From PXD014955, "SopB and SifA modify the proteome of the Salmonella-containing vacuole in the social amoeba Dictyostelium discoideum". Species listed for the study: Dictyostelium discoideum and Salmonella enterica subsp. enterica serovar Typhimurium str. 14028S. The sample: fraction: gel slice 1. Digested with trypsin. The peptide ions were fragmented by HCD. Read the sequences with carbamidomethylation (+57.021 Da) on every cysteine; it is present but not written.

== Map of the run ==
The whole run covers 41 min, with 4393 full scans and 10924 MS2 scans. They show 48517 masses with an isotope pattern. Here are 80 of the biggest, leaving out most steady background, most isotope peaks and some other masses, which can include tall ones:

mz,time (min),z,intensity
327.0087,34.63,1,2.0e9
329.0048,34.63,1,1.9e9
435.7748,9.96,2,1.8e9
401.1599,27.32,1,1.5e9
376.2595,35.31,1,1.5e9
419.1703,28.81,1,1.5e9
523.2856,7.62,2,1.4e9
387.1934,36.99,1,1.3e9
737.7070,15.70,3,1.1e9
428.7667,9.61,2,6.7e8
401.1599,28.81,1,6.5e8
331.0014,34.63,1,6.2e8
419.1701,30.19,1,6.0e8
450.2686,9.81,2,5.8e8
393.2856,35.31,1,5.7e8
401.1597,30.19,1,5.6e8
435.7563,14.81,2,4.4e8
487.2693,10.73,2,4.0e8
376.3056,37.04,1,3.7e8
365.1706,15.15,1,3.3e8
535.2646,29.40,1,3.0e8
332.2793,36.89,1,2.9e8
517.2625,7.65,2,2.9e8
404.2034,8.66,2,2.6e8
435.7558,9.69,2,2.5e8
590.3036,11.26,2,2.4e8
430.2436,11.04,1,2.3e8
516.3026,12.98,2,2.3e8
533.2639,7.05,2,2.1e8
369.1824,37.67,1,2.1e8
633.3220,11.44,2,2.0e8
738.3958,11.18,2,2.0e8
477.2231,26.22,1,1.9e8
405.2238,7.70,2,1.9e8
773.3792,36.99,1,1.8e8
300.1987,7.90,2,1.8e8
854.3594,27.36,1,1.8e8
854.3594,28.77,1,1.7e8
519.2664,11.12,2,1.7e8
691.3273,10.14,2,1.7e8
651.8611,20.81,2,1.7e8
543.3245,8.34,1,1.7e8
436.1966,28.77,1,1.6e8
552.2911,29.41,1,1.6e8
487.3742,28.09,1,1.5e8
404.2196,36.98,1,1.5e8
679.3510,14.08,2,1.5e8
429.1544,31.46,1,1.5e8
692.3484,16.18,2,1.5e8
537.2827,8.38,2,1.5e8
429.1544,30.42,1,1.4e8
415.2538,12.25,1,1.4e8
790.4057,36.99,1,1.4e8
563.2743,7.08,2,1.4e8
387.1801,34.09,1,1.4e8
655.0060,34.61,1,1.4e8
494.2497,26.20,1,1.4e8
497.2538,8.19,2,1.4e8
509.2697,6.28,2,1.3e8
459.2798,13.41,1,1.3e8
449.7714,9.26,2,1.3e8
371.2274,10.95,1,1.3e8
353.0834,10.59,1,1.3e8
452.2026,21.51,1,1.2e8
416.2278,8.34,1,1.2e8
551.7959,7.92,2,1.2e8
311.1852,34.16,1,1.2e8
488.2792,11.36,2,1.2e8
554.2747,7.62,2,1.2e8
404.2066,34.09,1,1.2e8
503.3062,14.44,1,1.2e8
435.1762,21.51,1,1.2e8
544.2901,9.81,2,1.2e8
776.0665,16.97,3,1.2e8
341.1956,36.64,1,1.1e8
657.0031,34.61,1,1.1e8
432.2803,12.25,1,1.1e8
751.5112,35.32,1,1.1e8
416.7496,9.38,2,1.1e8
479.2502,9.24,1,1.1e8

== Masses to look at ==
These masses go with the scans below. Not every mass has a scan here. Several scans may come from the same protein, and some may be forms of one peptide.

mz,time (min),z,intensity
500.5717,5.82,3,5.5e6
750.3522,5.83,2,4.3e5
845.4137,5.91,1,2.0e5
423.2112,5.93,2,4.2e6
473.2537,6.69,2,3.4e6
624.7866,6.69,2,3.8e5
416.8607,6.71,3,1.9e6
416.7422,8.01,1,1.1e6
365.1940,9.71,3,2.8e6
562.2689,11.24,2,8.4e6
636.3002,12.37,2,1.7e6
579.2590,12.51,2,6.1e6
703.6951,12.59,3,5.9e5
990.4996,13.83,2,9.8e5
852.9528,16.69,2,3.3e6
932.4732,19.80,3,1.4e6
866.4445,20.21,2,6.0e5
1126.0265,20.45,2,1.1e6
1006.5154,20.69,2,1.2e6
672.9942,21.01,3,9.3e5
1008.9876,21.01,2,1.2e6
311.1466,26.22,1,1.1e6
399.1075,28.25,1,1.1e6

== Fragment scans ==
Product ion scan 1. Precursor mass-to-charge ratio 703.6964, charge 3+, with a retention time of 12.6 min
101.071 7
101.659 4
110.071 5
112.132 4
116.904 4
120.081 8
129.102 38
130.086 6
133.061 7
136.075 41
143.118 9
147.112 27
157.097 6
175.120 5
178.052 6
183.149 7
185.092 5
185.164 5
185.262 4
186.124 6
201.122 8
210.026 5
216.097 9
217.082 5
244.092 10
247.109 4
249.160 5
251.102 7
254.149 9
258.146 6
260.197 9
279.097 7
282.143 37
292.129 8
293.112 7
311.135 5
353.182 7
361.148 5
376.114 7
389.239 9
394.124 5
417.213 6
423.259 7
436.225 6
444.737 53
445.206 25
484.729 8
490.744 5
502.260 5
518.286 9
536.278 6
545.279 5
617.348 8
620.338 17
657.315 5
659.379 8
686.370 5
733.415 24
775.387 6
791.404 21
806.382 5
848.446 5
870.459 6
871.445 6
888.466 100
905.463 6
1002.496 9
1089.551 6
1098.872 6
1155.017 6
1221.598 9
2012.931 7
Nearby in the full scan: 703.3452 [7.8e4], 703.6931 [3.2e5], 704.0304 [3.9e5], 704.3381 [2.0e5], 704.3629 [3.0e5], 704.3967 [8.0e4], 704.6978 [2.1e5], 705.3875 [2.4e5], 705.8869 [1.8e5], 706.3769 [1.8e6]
Interpreted peaks:
mz,ion
147.112,y1
389.239,y3
518.286,y4
617.348,y5
791.404,y7
888.466,y8
444.737,y8++
1002.496,y9
620.338,b5
733.415,b6
848.446,b7
905.463,b8
1221.598,b11
129.102,y1-H2O
130.086,y1-NH3
258.146,y2-H2O
686.370,y6-H2O
870.459,y8-H2O
871.445,y8-NH3
436.225,y8-NH3++
1089.551,b10-H2O
545.279,b10-H2O++
157.097,internal PS-CO
185.092,internal PS
216.097,internal NT
136.075,imm Y
Proposed peptide: KINTYLN(+0.98)GTTNPSSVELEK - 0.99
Protein: Poly [ADP-ribose] polymerase (DDB_G0289141, Q54HY5)

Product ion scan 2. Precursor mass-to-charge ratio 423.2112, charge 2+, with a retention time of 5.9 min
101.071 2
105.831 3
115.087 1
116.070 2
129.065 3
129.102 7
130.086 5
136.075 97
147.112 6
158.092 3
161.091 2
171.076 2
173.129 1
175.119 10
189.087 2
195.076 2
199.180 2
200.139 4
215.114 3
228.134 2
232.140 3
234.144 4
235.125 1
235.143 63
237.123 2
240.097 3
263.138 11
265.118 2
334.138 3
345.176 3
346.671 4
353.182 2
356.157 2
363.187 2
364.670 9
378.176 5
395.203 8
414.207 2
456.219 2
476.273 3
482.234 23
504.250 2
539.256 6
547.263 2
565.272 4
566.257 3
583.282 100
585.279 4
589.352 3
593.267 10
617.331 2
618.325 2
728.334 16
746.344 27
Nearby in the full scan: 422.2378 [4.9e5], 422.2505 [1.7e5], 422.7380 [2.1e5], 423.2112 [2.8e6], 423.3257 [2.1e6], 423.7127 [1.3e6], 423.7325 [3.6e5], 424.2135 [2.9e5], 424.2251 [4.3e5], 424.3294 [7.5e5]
Interpreted peaks:
mz,ion
175.119,y1
232.140,y2
395.203,y3
482.234,y4
583.282,y5
746.344,y6
263.138,b2
158.092,y1-NH3
215.114,y2-NH3
378.176,y3-NH3
565.272,y5-H2O
566.257,y5-NH3
728.334,y6-H2O
364.670,y6-H2O++
235.143,a2
414.207,precursor-H2O++
161.091,internal TS-CO
171.076,internal TS-H2O
189.087,internal TS
237.123,internal YT-CO
265.118,internal YT
136.075,imm Y
Proposed peptide: VYTSYGR - 0.99
Protein: Poly [ADP-ribose] polymerase (DDB_G0289141, Q54HY5)

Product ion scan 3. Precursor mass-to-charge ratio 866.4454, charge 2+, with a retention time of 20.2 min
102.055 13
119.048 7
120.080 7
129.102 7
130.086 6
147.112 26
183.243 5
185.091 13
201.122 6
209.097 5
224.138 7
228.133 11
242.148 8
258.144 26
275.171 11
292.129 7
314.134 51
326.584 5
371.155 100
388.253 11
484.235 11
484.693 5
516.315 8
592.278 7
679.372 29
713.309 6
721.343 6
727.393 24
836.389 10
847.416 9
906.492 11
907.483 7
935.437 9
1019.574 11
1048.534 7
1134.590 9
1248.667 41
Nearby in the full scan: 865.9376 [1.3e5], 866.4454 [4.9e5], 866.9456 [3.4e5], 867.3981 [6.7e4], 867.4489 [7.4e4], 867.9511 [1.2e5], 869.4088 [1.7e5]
Interpreted peaks:
mz,ion
147.112,y1
275.171,y2
388.253,y3
516.315,y4
679.372,y5
906.492,y7
1019.574,y8
1248.667,y10
185.091,b2
314.134,b3
371.155,b4
484.235,b5
713.309,b7
129.102,y1-H2O
130.086,y1-NH3
258.144,y2-NH3
228.133,internal IN
242.148,internal QI
292.129,internal YQ
102.055,imm E
Proposed peptide: (+27.99)-GVEGINDLNIYQIQK - 0.90
Protein: Poly [ADP-ribose] polymerase (DDB_G0289141, Q54HY5)

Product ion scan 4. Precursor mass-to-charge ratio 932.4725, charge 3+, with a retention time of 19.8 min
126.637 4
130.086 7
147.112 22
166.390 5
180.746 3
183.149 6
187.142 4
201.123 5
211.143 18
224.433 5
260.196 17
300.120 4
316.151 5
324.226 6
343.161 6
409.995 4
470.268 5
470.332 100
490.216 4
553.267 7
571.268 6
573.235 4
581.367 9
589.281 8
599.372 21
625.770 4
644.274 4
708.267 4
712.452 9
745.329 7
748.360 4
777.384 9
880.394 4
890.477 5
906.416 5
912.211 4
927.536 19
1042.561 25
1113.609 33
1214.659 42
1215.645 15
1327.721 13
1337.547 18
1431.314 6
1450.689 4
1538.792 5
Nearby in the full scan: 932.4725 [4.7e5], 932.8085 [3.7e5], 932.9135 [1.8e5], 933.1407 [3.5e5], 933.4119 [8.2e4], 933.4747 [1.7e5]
Interpreted peaks:
mz,ion
147.112,y1
260.196,y2
187.142,y3++
470.332,y4
599.372,y5
712.452,y6
927.536,y8
1042.561,y9
1113.609,y10
1214.659,y11
1327.721,y12
316.151,b3
490.216,b5
589.281,b6
130.086,y1-NH3
581.367,y5-H2O
571.268,b6-H2O
745.329,b8-H2O
1337.547,b14-H2O
201.123,a2
183.149,internal PL-CO
211.143,internal PL
324.226,internal PLI
Proposed peptide: LDSSSVSSSTSTESLITADSQLEPLIK - 0.99
Protein: Poly [ADP-ribose] polymerase (DDB_G0289141, Q54HY5)

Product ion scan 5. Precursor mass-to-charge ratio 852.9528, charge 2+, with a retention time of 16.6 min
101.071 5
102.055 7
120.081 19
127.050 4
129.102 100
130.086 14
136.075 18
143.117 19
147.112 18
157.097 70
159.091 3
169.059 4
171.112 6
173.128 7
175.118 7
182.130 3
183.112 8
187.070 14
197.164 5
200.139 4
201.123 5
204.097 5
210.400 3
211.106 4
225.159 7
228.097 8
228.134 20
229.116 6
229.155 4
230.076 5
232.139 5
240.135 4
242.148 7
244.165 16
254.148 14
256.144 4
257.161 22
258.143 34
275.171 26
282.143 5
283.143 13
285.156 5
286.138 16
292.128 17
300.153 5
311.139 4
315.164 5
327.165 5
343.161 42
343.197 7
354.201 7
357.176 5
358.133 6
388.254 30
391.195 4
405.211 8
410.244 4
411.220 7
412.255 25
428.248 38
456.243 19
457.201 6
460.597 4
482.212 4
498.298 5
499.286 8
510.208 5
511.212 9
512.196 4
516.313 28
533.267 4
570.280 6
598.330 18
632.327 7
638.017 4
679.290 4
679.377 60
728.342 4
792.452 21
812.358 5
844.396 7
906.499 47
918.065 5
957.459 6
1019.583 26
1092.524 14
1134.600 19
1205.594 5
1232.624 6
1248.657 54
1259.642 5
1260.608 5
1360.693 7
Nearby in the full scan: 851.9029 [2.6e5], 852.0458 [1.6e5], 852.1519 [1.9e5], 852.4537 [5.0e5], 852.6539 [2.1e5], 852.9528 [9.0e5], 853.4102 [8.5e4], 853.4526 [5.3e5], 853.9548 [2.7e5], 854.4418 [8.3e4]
Interpreted peaks:
mz,ion
147.112,y1
275.171,y2
388.254,y3
516.313,y4
679.377,y5
792.452,y6
906.499,y7
1019.583,y8
1134.600,y9
1248.657,y10
157.097,b2
286.138,b3
343.161,b4
456.243,b5
570.280,b6
130.086,y1-NH3
257.161,y2-H2O
498.298,y4-H2O
499.286,y4-NH3
129.102,a2
258.143,a3
315.164,a4
428.248,a5
143.117,internal GI-CO
169.059,internal EG-H2O
171.112,internal GI
187.070,internal EG
200.139,internal IN-CO
201.123,internal VE-CO
211.106,internal VE-H2O
228.134,internal IN
229.116,internal VE
230.076,internal ND
242.148,internal QI
282.143,internal EGI-H2O
285.156,internal GIN
292.128,internal YQ
300.153,internal EGI
391.195,internal NIY
405.211,internal IYQ
457.201,internal NDLN
533.267,internal YQIQ
101.071,imm Q
102.055,imm E
136.075,imm Y
Proposed peptide: GVEGINDLNIYQIQK picked at isotope +1 - 0.99
Protein: Poly [ADP-ribose] polymerase (DDB_G0289141, Q54HY5)

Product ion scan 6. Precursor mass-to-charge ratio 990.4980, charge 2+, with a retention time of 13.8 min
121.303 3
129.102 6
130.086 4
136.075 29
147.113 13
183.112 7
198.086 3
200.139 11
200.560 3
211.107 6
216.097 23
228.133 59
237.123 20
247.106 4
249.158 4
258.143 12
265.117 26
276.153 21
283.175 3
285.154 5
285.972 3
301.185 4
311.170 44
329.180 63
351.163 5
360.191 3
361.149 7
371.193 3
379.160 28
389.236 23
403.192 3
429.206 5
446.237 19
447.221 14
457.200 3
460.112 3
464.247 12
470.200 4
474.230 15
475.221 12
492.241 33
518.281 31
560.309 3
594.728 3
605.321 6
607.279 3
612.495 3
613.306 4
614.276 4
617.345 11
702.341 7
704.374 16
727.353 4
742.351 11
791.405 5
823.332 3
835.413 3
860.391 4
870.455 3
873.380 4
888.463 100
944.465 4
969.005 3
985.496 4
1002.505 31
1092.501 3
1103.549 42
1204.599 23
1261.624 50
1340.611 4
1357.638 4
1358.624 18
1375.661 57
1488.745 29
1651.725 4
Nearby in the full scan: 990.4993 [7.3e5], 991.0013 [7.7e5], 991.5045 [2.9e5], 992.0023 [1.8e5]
Relative to scan 1, this peptide measures about 129.09 Da lighter. The peaks in common include scan 1's y1, y3, y4, y5, y7, y8 and y9.
Interpreted peaks:
mz,ion
147.113,y1
276.153,y2
389.236,y3
518.281,y4
617.345,y5
704.374,y6
791.405,y7
888.463,y8
1002.505,y9
1103.549,y10
1204.599,y11
1261.624,y12
1375.661,y13
1488.745,y14
228.133,b2
329.180,b3
492.241,b4
605.321,b5
129.102,y1-H2O
130.086,y1-NH3
258.143,y2-H2O
870.455,y8-H2O
1357.638,y13-H2O
1358.624,y13-NH3
211.107,b2-NH3
311.170,b3-H2O
474.230,b4-H2O
475.221,b4-NH3
702.341,b6-NH3
200.139,a2
301.185,a3
464.247,a4
198.086,internal NT-H2O
216.097,internal NT
237.123,internal TY-CO
247.106,internal TY-H2O
265.117,internal TY
285.154,internal LNG
361.149,internal NTY-H2O
371.193,internal PSSV
379.160,internal NTY
136.075,imm Y
Proposed peptide: INTYLNGTTNPSSVELEK - 0.99
Protein: Poly [ADP-ribose] polymerase (DDB_G0289141, Q54HY5)

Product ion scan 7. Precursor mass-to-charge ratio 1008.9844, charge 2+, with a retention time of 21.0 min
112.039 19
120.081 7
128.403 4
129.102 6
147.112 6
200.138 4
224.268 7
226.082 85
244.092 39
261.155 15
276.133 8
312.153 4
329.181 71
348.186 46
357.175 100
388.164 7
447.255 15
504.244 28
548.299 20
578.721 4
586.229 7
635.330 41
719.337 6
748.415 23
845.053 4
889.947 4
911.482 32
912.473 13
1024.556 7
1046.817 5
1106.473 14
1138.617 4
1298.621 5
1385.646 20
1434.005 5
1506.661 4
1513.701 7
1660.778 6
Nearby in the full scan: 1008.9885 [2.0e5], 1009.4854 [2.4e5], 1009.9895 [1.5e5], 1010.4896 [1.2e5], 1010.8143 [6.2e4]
Interpreted peaks:
mz,ion
147.112,y1
261.155,y2
348.186,y3
447.255,y4
548.299,y5
635.330,y6
748.415,y7
911.482,y8
1024.556,y9
1138.617,y10
1298.621,y11
1385.646,y12
1513.701,y13
1660.778,y14
244.092,b2
357.175,b3
504.244,b4
719.337,b6
1106.473,b9
129.102,y1-H2O
226.082,b2-H2O
329.181,a3
276.133,internal FQ
388.164,internal CNI
120.081,imm F
Proposed peptide: (+42.01)-SNIFQSCNIYLSTVSNK - 0.99
Protein: Poly [ADP-ribose] polymerase (DDB_G0289141, Q54HY5)

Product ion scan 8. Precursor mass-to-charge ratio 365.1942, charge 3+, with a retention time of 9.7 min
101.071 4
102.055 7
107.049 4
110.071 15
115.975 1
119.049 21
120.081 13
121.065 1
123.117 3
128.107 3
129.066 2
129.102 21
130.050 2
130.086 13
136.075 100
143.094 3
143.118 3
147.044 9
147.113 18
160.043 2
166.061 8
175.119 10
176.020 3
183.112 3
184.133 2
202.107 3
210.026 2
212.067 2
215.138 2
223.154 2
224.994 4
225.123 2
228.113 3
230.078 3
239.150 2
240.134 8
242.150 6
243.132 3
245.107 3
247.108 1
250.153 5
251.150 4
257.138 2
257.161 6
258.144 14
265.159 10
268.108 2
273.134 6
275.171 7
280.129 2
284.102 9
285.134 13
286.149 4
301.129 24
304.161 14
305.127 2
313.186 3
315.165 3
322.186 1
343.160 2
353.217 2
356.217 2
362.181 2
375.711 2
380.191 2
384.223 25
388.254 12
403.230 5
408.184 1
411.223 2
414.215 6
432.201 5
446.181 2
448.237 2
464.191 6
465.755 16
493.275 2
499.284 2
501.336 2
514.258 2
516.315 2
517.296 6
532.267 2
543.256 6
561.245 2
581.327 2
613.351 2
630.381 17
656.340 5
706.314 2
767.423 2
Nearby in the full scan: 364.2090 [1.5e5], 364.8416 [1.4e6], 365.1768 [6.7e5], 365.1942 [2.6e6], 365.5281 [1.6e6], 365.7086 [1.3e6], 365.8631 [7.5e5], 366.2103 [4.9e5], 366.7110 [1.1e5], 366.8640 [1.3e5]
Interpreted peaks:
mz,ion
147.113,y1
275.171,y2
388.254,y3
517.296,y4
630.381,y5
384.223,y6++
465.755,y7++
464.191,b3
706.314,b5
129.102,y1-H2O
130.086,y1-NH3
257.161,y2-H2O
258.144,y2-NH3
499.284,y4-H2O
613.351,y5-NH3
375.711,y6-NH3++
446.181,b3-H2O
215.138,internal LE-CO
223.154,internal HL-CO
225.123,internal LE-H2O
242.150,internal LQ
243.132,internal LE
251.150,internal HL
273.134,internal YH-CO
301.129,internal YH
356.217,internal LEL
362.181,internal HLE-H2O
380.191,internal HLE
414.215,internal YHL
493.275,internal HLEL
543.256,internal YHLE
101.071,imm Q
102.055,imm E
110.071,imm H
136.075,imm Y
Proposed peptide: YYHLELQK - 0.99
Protein: Poly [ADP-ribose] polymerase (DDB_G0289141, Q54HY5)

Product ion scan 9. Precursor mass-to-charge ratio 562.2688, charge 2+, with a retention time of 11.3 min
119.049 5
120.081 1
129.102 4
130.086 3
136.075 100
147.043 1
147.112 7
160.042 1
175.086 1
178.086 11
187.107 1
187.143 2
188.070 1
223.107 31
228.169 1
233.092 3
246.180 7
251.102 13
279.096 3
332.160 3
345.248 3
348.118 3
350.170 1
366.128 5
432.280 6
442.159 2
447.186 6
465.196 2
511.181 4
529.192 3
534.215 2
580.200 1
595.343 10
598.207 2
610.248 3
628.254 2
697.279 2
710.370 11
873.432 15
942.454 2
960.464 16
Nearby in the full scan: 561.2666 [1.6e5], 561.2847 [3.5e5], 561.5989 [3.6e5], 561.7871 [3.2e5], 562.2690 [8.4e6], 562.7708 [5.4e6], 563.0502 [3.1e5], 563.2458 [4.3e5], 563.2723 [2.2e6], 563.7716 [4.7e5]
Interpreted peaks:
mz,ion
147.112,y1
246.180,y2
345.248,y3
432.280,y4
595.343,y5
710.370,y6
873.432,y7
960.464,y8
251.102,b2
529.192,b4
129.102,y1-H2O
130.086,y1-NH3
228.169,y2-H2O
942.454,y8-H2O
233.092,b2-H2O
511.181,b4-H2O
223.107,a2
187.107,internal SV
279.096,internal YD
332.160,internal YSV-H2O
348.118,internal SYD-H2O
350.170,internal YSV
366.128,internal SYD
442.159,internal YDY
465.196,internal DYSV
136.075,imm Y
Proposed peptide: YSYDYSVVK - 0.99
Protein: Poly [ADP-ribose] polymerase (DDB_G0289141, Q54HY5)

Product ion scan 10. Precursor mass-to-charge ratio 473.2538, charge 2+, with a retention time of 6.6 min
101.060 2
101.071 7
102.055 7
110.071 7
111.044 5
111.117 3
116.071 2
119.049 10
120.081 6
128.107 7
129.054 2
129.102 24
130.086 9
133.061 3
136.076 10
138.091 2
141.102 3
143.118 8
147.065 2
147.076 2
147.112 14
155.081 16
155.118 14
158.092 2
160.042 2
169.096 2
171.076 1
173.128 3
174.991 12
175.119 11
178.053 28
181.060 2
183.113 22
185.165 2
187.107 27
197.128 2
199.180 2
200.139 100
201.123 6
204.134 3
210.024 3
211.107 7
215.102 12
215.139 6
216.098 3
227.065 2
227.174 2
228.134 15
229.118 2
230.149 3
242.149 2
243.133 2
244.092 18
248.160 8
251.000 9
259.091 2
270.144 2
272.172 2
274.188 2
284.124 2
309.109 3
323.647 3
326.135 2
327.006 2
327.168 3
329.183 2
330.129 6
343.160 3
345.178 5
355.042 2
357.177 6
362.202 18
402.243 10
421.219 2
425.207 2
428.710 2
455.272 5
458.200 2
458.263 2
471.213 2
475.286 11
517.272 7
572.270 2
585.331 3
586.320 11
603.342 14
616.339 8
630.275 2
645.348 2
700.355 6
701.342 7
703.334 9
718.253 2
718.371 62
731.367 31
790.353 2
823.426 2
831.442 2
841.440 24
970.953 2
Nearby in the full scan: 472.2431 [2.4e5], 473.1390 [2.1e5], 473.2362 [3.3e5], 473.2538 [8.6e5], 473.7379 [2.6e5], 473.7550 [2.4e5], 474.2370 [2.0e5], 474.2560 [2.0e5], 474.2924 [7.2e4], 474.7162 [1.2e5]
Interpreted peaks:
mz,ion
147.112,y1
248.160,y2
362.202,y3
475.286,y4
603.342,y5
718.371,y6
228.134,b2
343.160,b3
471.213,b4
129.102,y1-H2O
130.086,y1-NH3
230.149,y2-H2O
345.178,y3-NH3
458.263,y4-NH3
585.331,y5-H2O
586.320,y5-NH3
700.355,y6-H2O
701.342,y6-NH3
211.107,b2-NH3
326.135,b3-NH3
200.139,a2
329.183,internal LNT
357.177,internal LDQ
101.071,imm Q
Proposed peptide: NLDQLNTK - 0.99
Protein: Poly [ADP-ribose] polymerase (DDB_G0289141, Q54HY5)

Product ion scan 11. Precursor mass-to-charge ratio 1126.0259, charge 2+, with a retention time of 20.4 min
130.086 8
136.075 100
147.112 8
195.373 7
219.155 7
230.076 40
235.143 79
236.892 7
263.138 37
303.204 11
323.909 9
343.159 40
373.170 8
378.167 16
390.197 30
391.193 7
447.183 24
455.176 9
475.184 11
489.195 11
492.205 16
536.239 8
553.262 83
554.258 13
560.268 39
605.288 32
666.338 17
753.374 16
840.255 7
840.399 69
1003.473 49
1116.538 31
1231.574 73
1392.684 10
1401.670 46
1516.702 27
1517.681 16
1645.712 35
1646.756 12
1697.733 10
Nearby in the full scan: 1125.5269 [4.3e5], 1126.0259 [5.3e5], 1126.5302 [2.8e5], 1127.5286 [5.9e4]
Interpreted peaks:
mz,ion
147.112,y1
390.197,y3
553.262,y4
666.338,y5
753.374,y6
840.399,y7
1003.473,y8
1116.538,y9
1231.574,y10
1401.670,y12
1516.702,y13
263.138,b2
378.167,b3
492.205,b4
605.288,b5
130.086,y1-NH3
373.170,y3-NH3
536.239,y4-NH3
475.184,b4-NH3
235.143,a2
230.076,internal DN
343.159,internal DNL
391.193,internal IYN
136.075,imm Y
Proposed peptide: YVDNLEDGIDLYSSIYNEK picked at isotope +1 - 0.99
Protein: Poly [ADP-ribose] polymerase (DDB_G0289141, Q54HY5)

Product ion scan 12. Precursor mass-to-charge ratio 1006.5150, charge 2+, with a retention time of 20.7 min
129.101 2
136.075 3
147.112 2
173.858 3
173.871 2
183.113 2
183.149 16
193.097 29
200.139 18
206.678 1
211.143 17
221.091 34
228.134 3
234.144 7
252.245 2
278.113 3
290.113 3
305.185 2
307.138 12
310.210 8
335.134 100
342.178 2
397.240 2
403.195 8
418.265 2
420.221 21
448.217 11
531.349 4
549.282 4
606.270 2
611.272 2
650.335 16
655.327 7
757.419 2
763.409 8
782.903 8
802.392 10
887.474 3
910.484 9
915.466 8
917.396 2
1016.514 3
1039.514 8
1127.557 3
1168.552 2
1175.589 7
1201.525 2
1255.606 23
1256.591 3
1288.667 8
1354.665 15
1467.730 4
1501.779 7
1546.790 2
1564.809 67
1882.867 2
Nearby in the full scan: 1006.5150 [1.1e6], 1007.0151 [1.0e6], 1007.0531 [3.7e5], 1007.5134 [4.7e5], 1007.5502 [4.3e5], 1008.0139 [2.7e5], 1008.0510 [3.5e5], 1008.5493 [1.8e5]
Interpreted peaks:
mz,ion
147.112,y1
234.144,y2
549.282,y5
650.335,y6
763.409,y7
910.484,y8
1039.514,y9
1168.552,y10
1255.606,y11
1354.665,y12
1467.730,y13
1564.809,y14
782.903,y14++
221.091,b2
335.134,b3
448.217,b4
757.419,b7
129.101,y1-H2O
1546.790,y14-H2O
887.474,y16-H2O++
193.097,a2
307.138,a3
420.221,a4
183.149,internal IP-CO
200.139,internal NI-CO
211.143,internal IP
228.134,internal NI
278.113,internal YN
310.210,internal PIV
397.240,internal PIVS
655.327,internal PIVSEE
136.075,imm Y
Proposed peptide: GYNIPIVSEEFITESVSK - 0.99
Protein: Poly [ADP-ribose] polymerase (DDB_G0289141, Q54HY5)

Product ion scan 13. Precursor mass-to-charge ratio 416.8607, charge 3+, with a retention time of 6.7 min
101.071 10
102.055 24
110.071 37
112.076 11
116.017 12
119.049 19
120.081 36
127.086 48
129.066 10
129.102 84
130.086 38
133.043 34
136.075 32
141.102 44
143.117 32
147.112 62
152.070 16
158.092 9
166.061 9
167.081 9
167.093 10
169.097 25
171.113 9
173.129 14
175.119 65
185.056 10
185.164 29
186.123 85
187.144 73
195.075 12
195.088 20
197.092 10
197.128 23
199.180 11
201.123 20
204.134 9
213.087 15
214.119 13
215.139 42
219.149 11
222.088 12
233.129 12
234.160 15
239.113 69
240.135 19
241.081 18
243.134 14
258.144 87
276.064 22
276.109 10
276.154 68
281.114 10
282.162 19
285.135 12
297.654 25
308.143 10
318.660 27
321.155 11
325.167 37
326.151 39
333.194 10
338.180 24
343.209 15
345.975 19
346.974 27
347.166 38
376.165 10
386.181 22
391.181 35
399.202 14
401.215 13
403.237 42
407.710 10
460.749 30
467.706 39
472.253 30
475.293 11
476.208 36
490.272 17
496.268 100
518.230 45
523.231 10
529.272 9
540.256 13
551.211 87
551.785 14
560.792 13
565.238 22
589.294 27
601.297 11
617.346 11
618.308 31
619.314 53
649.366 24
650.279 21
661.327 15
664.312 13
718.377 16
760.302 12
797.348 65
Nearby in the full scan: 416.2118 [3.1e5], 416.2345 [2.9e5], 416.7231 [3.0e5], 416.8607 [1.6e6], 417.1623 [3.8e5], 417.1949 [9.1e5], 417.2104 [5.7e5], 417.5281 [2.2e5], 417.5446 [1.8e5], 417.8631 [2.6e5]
Interpreted peaks:
mz,ion
147.112,y1
276.154,y2
391.181,y3
551.211,y4
276.109,y4++
650.279,y5
797.348,y6
467.706,y7++
518.230,y8++
214.119,b2
129.102,y1-H2O
130.086,y1-NH3
258.144,y2-H2O
197.092,b2-NH3
186.123,a2
338.180,internal VTH
386.181,internal THF
102.055,imm E
110.071,imm H
120.081,imm F
133.043,imm C(cam)
Proposed peptide: NVTHFVCDEK - 0.99
Protein: Poly [ADP-ribose] polymerase (DDB_G0289141, Q54HY5)

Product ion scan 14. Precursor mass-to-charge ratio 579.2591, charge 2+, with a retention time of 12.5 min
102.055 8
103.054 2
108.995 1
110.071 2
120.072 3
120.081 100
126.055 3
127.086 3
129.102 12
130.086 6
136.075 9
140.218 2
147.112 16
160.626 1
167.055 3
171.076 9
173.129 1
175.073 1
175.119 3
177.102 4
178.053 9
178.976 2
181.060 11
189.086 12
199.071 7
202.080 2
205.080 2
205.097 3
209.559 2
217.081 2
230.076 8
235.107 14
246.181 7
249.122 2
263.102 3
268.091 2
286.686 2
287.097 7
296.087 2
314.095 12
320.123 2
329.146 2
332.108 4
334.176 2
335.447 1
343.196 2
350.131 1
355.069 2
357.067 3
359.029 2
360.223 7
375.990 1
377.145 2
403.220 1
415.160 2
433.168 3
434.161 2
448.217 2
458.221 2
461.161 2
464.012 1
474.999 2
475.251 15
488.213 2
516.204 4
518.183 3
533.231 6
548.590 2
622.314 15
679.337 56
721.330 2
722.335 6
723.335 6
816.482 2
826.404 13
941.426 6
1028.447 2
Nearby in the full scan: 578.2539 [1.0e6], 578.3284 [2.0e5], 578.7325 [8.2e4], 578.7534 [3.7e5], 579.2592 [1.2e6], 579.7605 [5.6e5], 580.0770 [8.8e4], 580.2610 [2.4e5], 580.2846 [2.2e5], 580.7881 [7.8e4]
Interpreted peaks:
mz,ion
147.112,y1
246.181,y2
360.223,y3
475.251,y4
622.314,y5
679.337,y6
826.404,y7
941.426,y8
217.081,b2
332.108,b3
129.102,y1-H2O
130.086,y1-NH3
343.196,y3-NH3
458.221,y4-NH3
199.071,b2-H2O
314.095,b3-H2O
461.161,b4-H2O
518.183,b5-H2O
102.055,a1
189.086,a2
177.102,internal FG-CO
202.080,internal DN-CO
205.097,internal FG
230.076,internal DN
235.107,internal DF-CO
263.102,internal DF
320.123,internal DFG
329.146,internal DNV
350.131,internal SDF
377.145,internal FDN
120.081,imm F
Proposed peptide: ESDFGFDNVK - 0.99
Protein: Poly [ADP-ribose] polymerase (DDB_G0289141, Q54HY5)

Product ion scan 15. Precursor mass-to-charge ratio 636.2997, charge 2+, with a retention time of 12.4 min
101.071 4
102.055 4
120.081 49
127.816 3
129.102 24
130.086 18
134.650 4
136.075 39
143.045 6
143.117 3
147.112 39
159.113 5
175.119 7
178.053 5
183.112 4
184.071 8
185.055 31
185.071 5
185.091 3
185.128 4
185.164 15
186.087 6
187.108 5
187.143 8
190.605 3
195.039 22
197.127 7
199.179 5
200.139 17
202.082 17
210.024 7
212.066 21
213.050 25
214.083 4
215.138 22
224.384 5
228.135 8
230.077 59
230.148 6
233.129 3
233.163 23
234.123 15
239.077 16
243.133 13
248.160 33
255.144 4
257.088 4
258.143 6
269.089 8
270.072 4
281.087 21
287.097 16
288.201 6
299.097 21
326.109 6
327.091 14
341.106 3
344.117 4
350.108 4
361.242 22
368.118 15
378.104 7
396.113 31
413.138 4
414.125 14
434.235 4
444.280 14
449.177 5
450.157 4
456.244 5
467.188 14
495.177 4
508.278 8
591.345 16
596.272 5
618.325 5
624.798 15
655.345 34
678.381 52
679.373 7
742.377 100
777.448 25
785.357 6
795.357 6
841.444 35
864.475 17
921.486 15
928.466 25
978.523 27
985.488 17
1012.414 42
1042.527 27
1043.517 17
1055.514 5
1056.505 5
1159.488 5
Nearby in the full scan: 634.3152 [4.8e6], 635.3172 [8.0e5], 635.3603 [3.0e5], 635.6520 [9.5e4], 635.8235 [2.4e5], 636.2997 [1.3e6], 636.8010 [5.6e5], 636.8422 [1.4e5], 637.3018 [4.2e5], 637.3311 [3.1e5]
Interpreted peaks:
mz,ion
147.112,y1
248.160,y2
361.242,y3
508.278,y4
655.345,y5
742.377,y6
841.444,y7
928.466,y8
985.488,y9
1042.527,y10
230.077,b2
287.097,b3
344.117,b4
129.102,y1-H2O
130.086,y1-NH3
230.148,y2-H2O
444.280,y4-CH4SO
591.345,y5-CH4SO
678.381,y6-CH4SO
777.448,y7-CH4SO
864.475,y8-CH4SO
978.523,y10-CH4SO
212.066,b2-H2O
213.050,b2-NH3
269.089,b3-H2O
270.072,b3-NH3
326.109,b4-H2O
327.091,b4-NH3
413.138,b5-H2O
414.125,b5-NH3
202.082,a2
159.113,internal SV-CO
187.108,internal SV
187.143,internal LT-CO
197.127,internal LT-H2O
215.138,internal LT
120.081,imm F
Proposed peptide: DNGGSVSFM(+15.99)LTK - 0.99
Protein: Poly [ADP-ribose] polymerase (DDB_G0289141, Q54HY5)

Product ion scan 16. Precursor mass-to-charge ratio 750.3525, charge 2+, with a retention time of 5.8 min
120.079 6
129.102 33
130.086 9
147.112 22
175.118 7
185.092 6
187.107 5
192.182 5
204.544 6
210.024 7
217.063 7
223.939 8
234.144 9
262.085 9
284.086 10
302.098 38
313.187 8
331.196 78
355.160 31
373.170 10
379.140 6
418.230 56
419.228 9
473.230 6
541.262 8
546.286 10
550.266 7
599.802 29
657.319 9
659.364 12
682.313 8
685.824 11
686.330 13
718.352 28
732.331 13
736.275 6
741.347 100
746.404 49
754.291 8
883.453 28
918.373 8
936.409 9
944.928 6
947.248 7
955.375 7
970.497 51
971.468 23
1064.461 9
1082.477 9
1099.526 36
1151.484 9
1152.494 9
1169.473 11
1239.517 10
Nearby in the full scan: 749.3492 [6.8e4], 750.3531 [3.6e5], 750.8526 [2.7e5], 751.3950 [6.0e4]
Interpreted peaks:
mz,ion
147.112,y1
234.144,y2
331.196,y3
418.230,y4
546.286,y5
659.364,y6
746.404,y7
883.453,y8
970.497,y9
1099.526,y10
550.266,y10++
599.802,y11++
657.319,y12++
685.824,y13++
302.098,b3
754.291,b7
1082.477,b10
129.102,y1-H2O
130.086,y1-NH3
313.187,y3-H2O
541.262,y10-H2O++
284.086,b3-H2O
736.275,b7-H2O
936.409,b9-H2O
1064.461,b10-H2O
1151.484,b11-H2O
1152.494,b11-NH3
741.347,precursor-H2O++
185.092,internal SP
686.330,y13++ iso1
Proposed peptide: EGDVESHSLQSPSK - 0.99
Protein: Poly [ADP-ribose] polymerase (DDB_G0289141, Q54HY5)

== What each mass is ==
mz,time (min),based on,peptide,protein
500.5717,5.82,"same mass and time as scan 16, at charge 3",EGDVESHSLQSPSK,Poly [ADP-ribose] polymerase (Q54HY5)
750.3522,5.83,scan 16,EGDVESHSLQSPSK,Poly [ADP-ribose] polymerase (Q54HY5)
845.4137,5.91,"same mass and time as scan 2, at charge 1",VYTSYGR,Poly [ADP-ribose] polymerase (Q54HY5)
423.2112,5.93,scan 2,VYTSYGR,Poly [ADP-ribose] polymerase (Q54HY5)
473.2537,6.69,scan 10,NLDQLNTK,Poly [ADP-ribose] polymerase (Q54HY5)
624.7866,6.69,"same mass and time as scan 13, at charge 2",NVTHFVCDEK,Poly [ADP-ribose] polymerase (Q54HY5)
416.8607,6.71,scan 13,NVTHFVCDEK,Poly [ADP-ribose] polymerase (Q54HY5)
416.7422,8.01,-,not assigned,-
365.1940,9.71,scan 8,YYHLELQK,Poly [ADP-ribose] polymerase (Q54HY5)
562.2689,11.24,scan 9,YSYDYSVVK,Poly [ADP-ribose] polymerase (Q54HY5)
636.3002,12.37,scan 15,DNGGSVSFM(+15.99)LTK,Poly [ADP-ribose] polymerase (Q54HY5)
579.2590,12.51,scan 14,ESDFGFDNVK,Poly [ADP-ribose] polymerase (Q54HY5)
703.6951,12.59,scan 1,KINTYLN(+0.98)GTTNPSSVELEK,Poly [ADP-ribose] polymerase (Q54HY5)
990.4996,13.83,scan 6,INTYLNGTTNPSSVELEK,Poly [ADP-ribose] polymerase (Q54HY5)
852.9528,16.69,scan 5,GVEGINDLNIYQIQK picked at isotope +1,Poly [ADP-ribose] polymerase (Q54HY5)
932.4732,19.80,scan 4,LDSSSVSSSTSTESLITADSQLEPLIK,Poly [ADP-ribose] polymerase (Q54HY5)
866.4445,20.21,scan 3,(+27.99)-GVEGINDLNIYQIQK,Poly [ADP-ribose] polymerase (Q54HY5)
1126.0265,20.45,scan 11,YVDNLEDGIDLYSSIYNEK picked at isotope +1,Poly [ADP-ribose] polymerase (Q54HY5)
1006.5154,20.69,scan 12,GYNIPIVSEEFITESVSK,Poly [ADP-ribose] polymerase (Q54HY5)
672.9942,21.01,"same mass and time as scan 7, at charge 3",(+42.01)-SNIFQSCNIYLSTVSNK,Poly [ADP-ribose] polymerase (Q54HY5)
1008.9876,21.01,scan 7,(+42.01)-SNIFQSCNIYLSTVSNK,Poly [ADP-ribose] polymerase (Q54HY5)
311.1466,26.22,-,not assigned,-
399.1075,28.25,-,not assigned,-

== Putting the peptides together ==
- Scans 1, 2, 3, 4, 5, 6, 7, 8, 9, 10, 11, 12, 13, 14, 15 and 16: 15 peptides of Poly [ADP-ribose] polymerase (DDB_G0289141, Q54HY5). These scans cover residues 2-18, 27-48, 62-79, 85-94, 272-279, 287-293, 304-322, 334-360, 408-426, 453-460, 500-508 and 513-541 of its 1803 residues.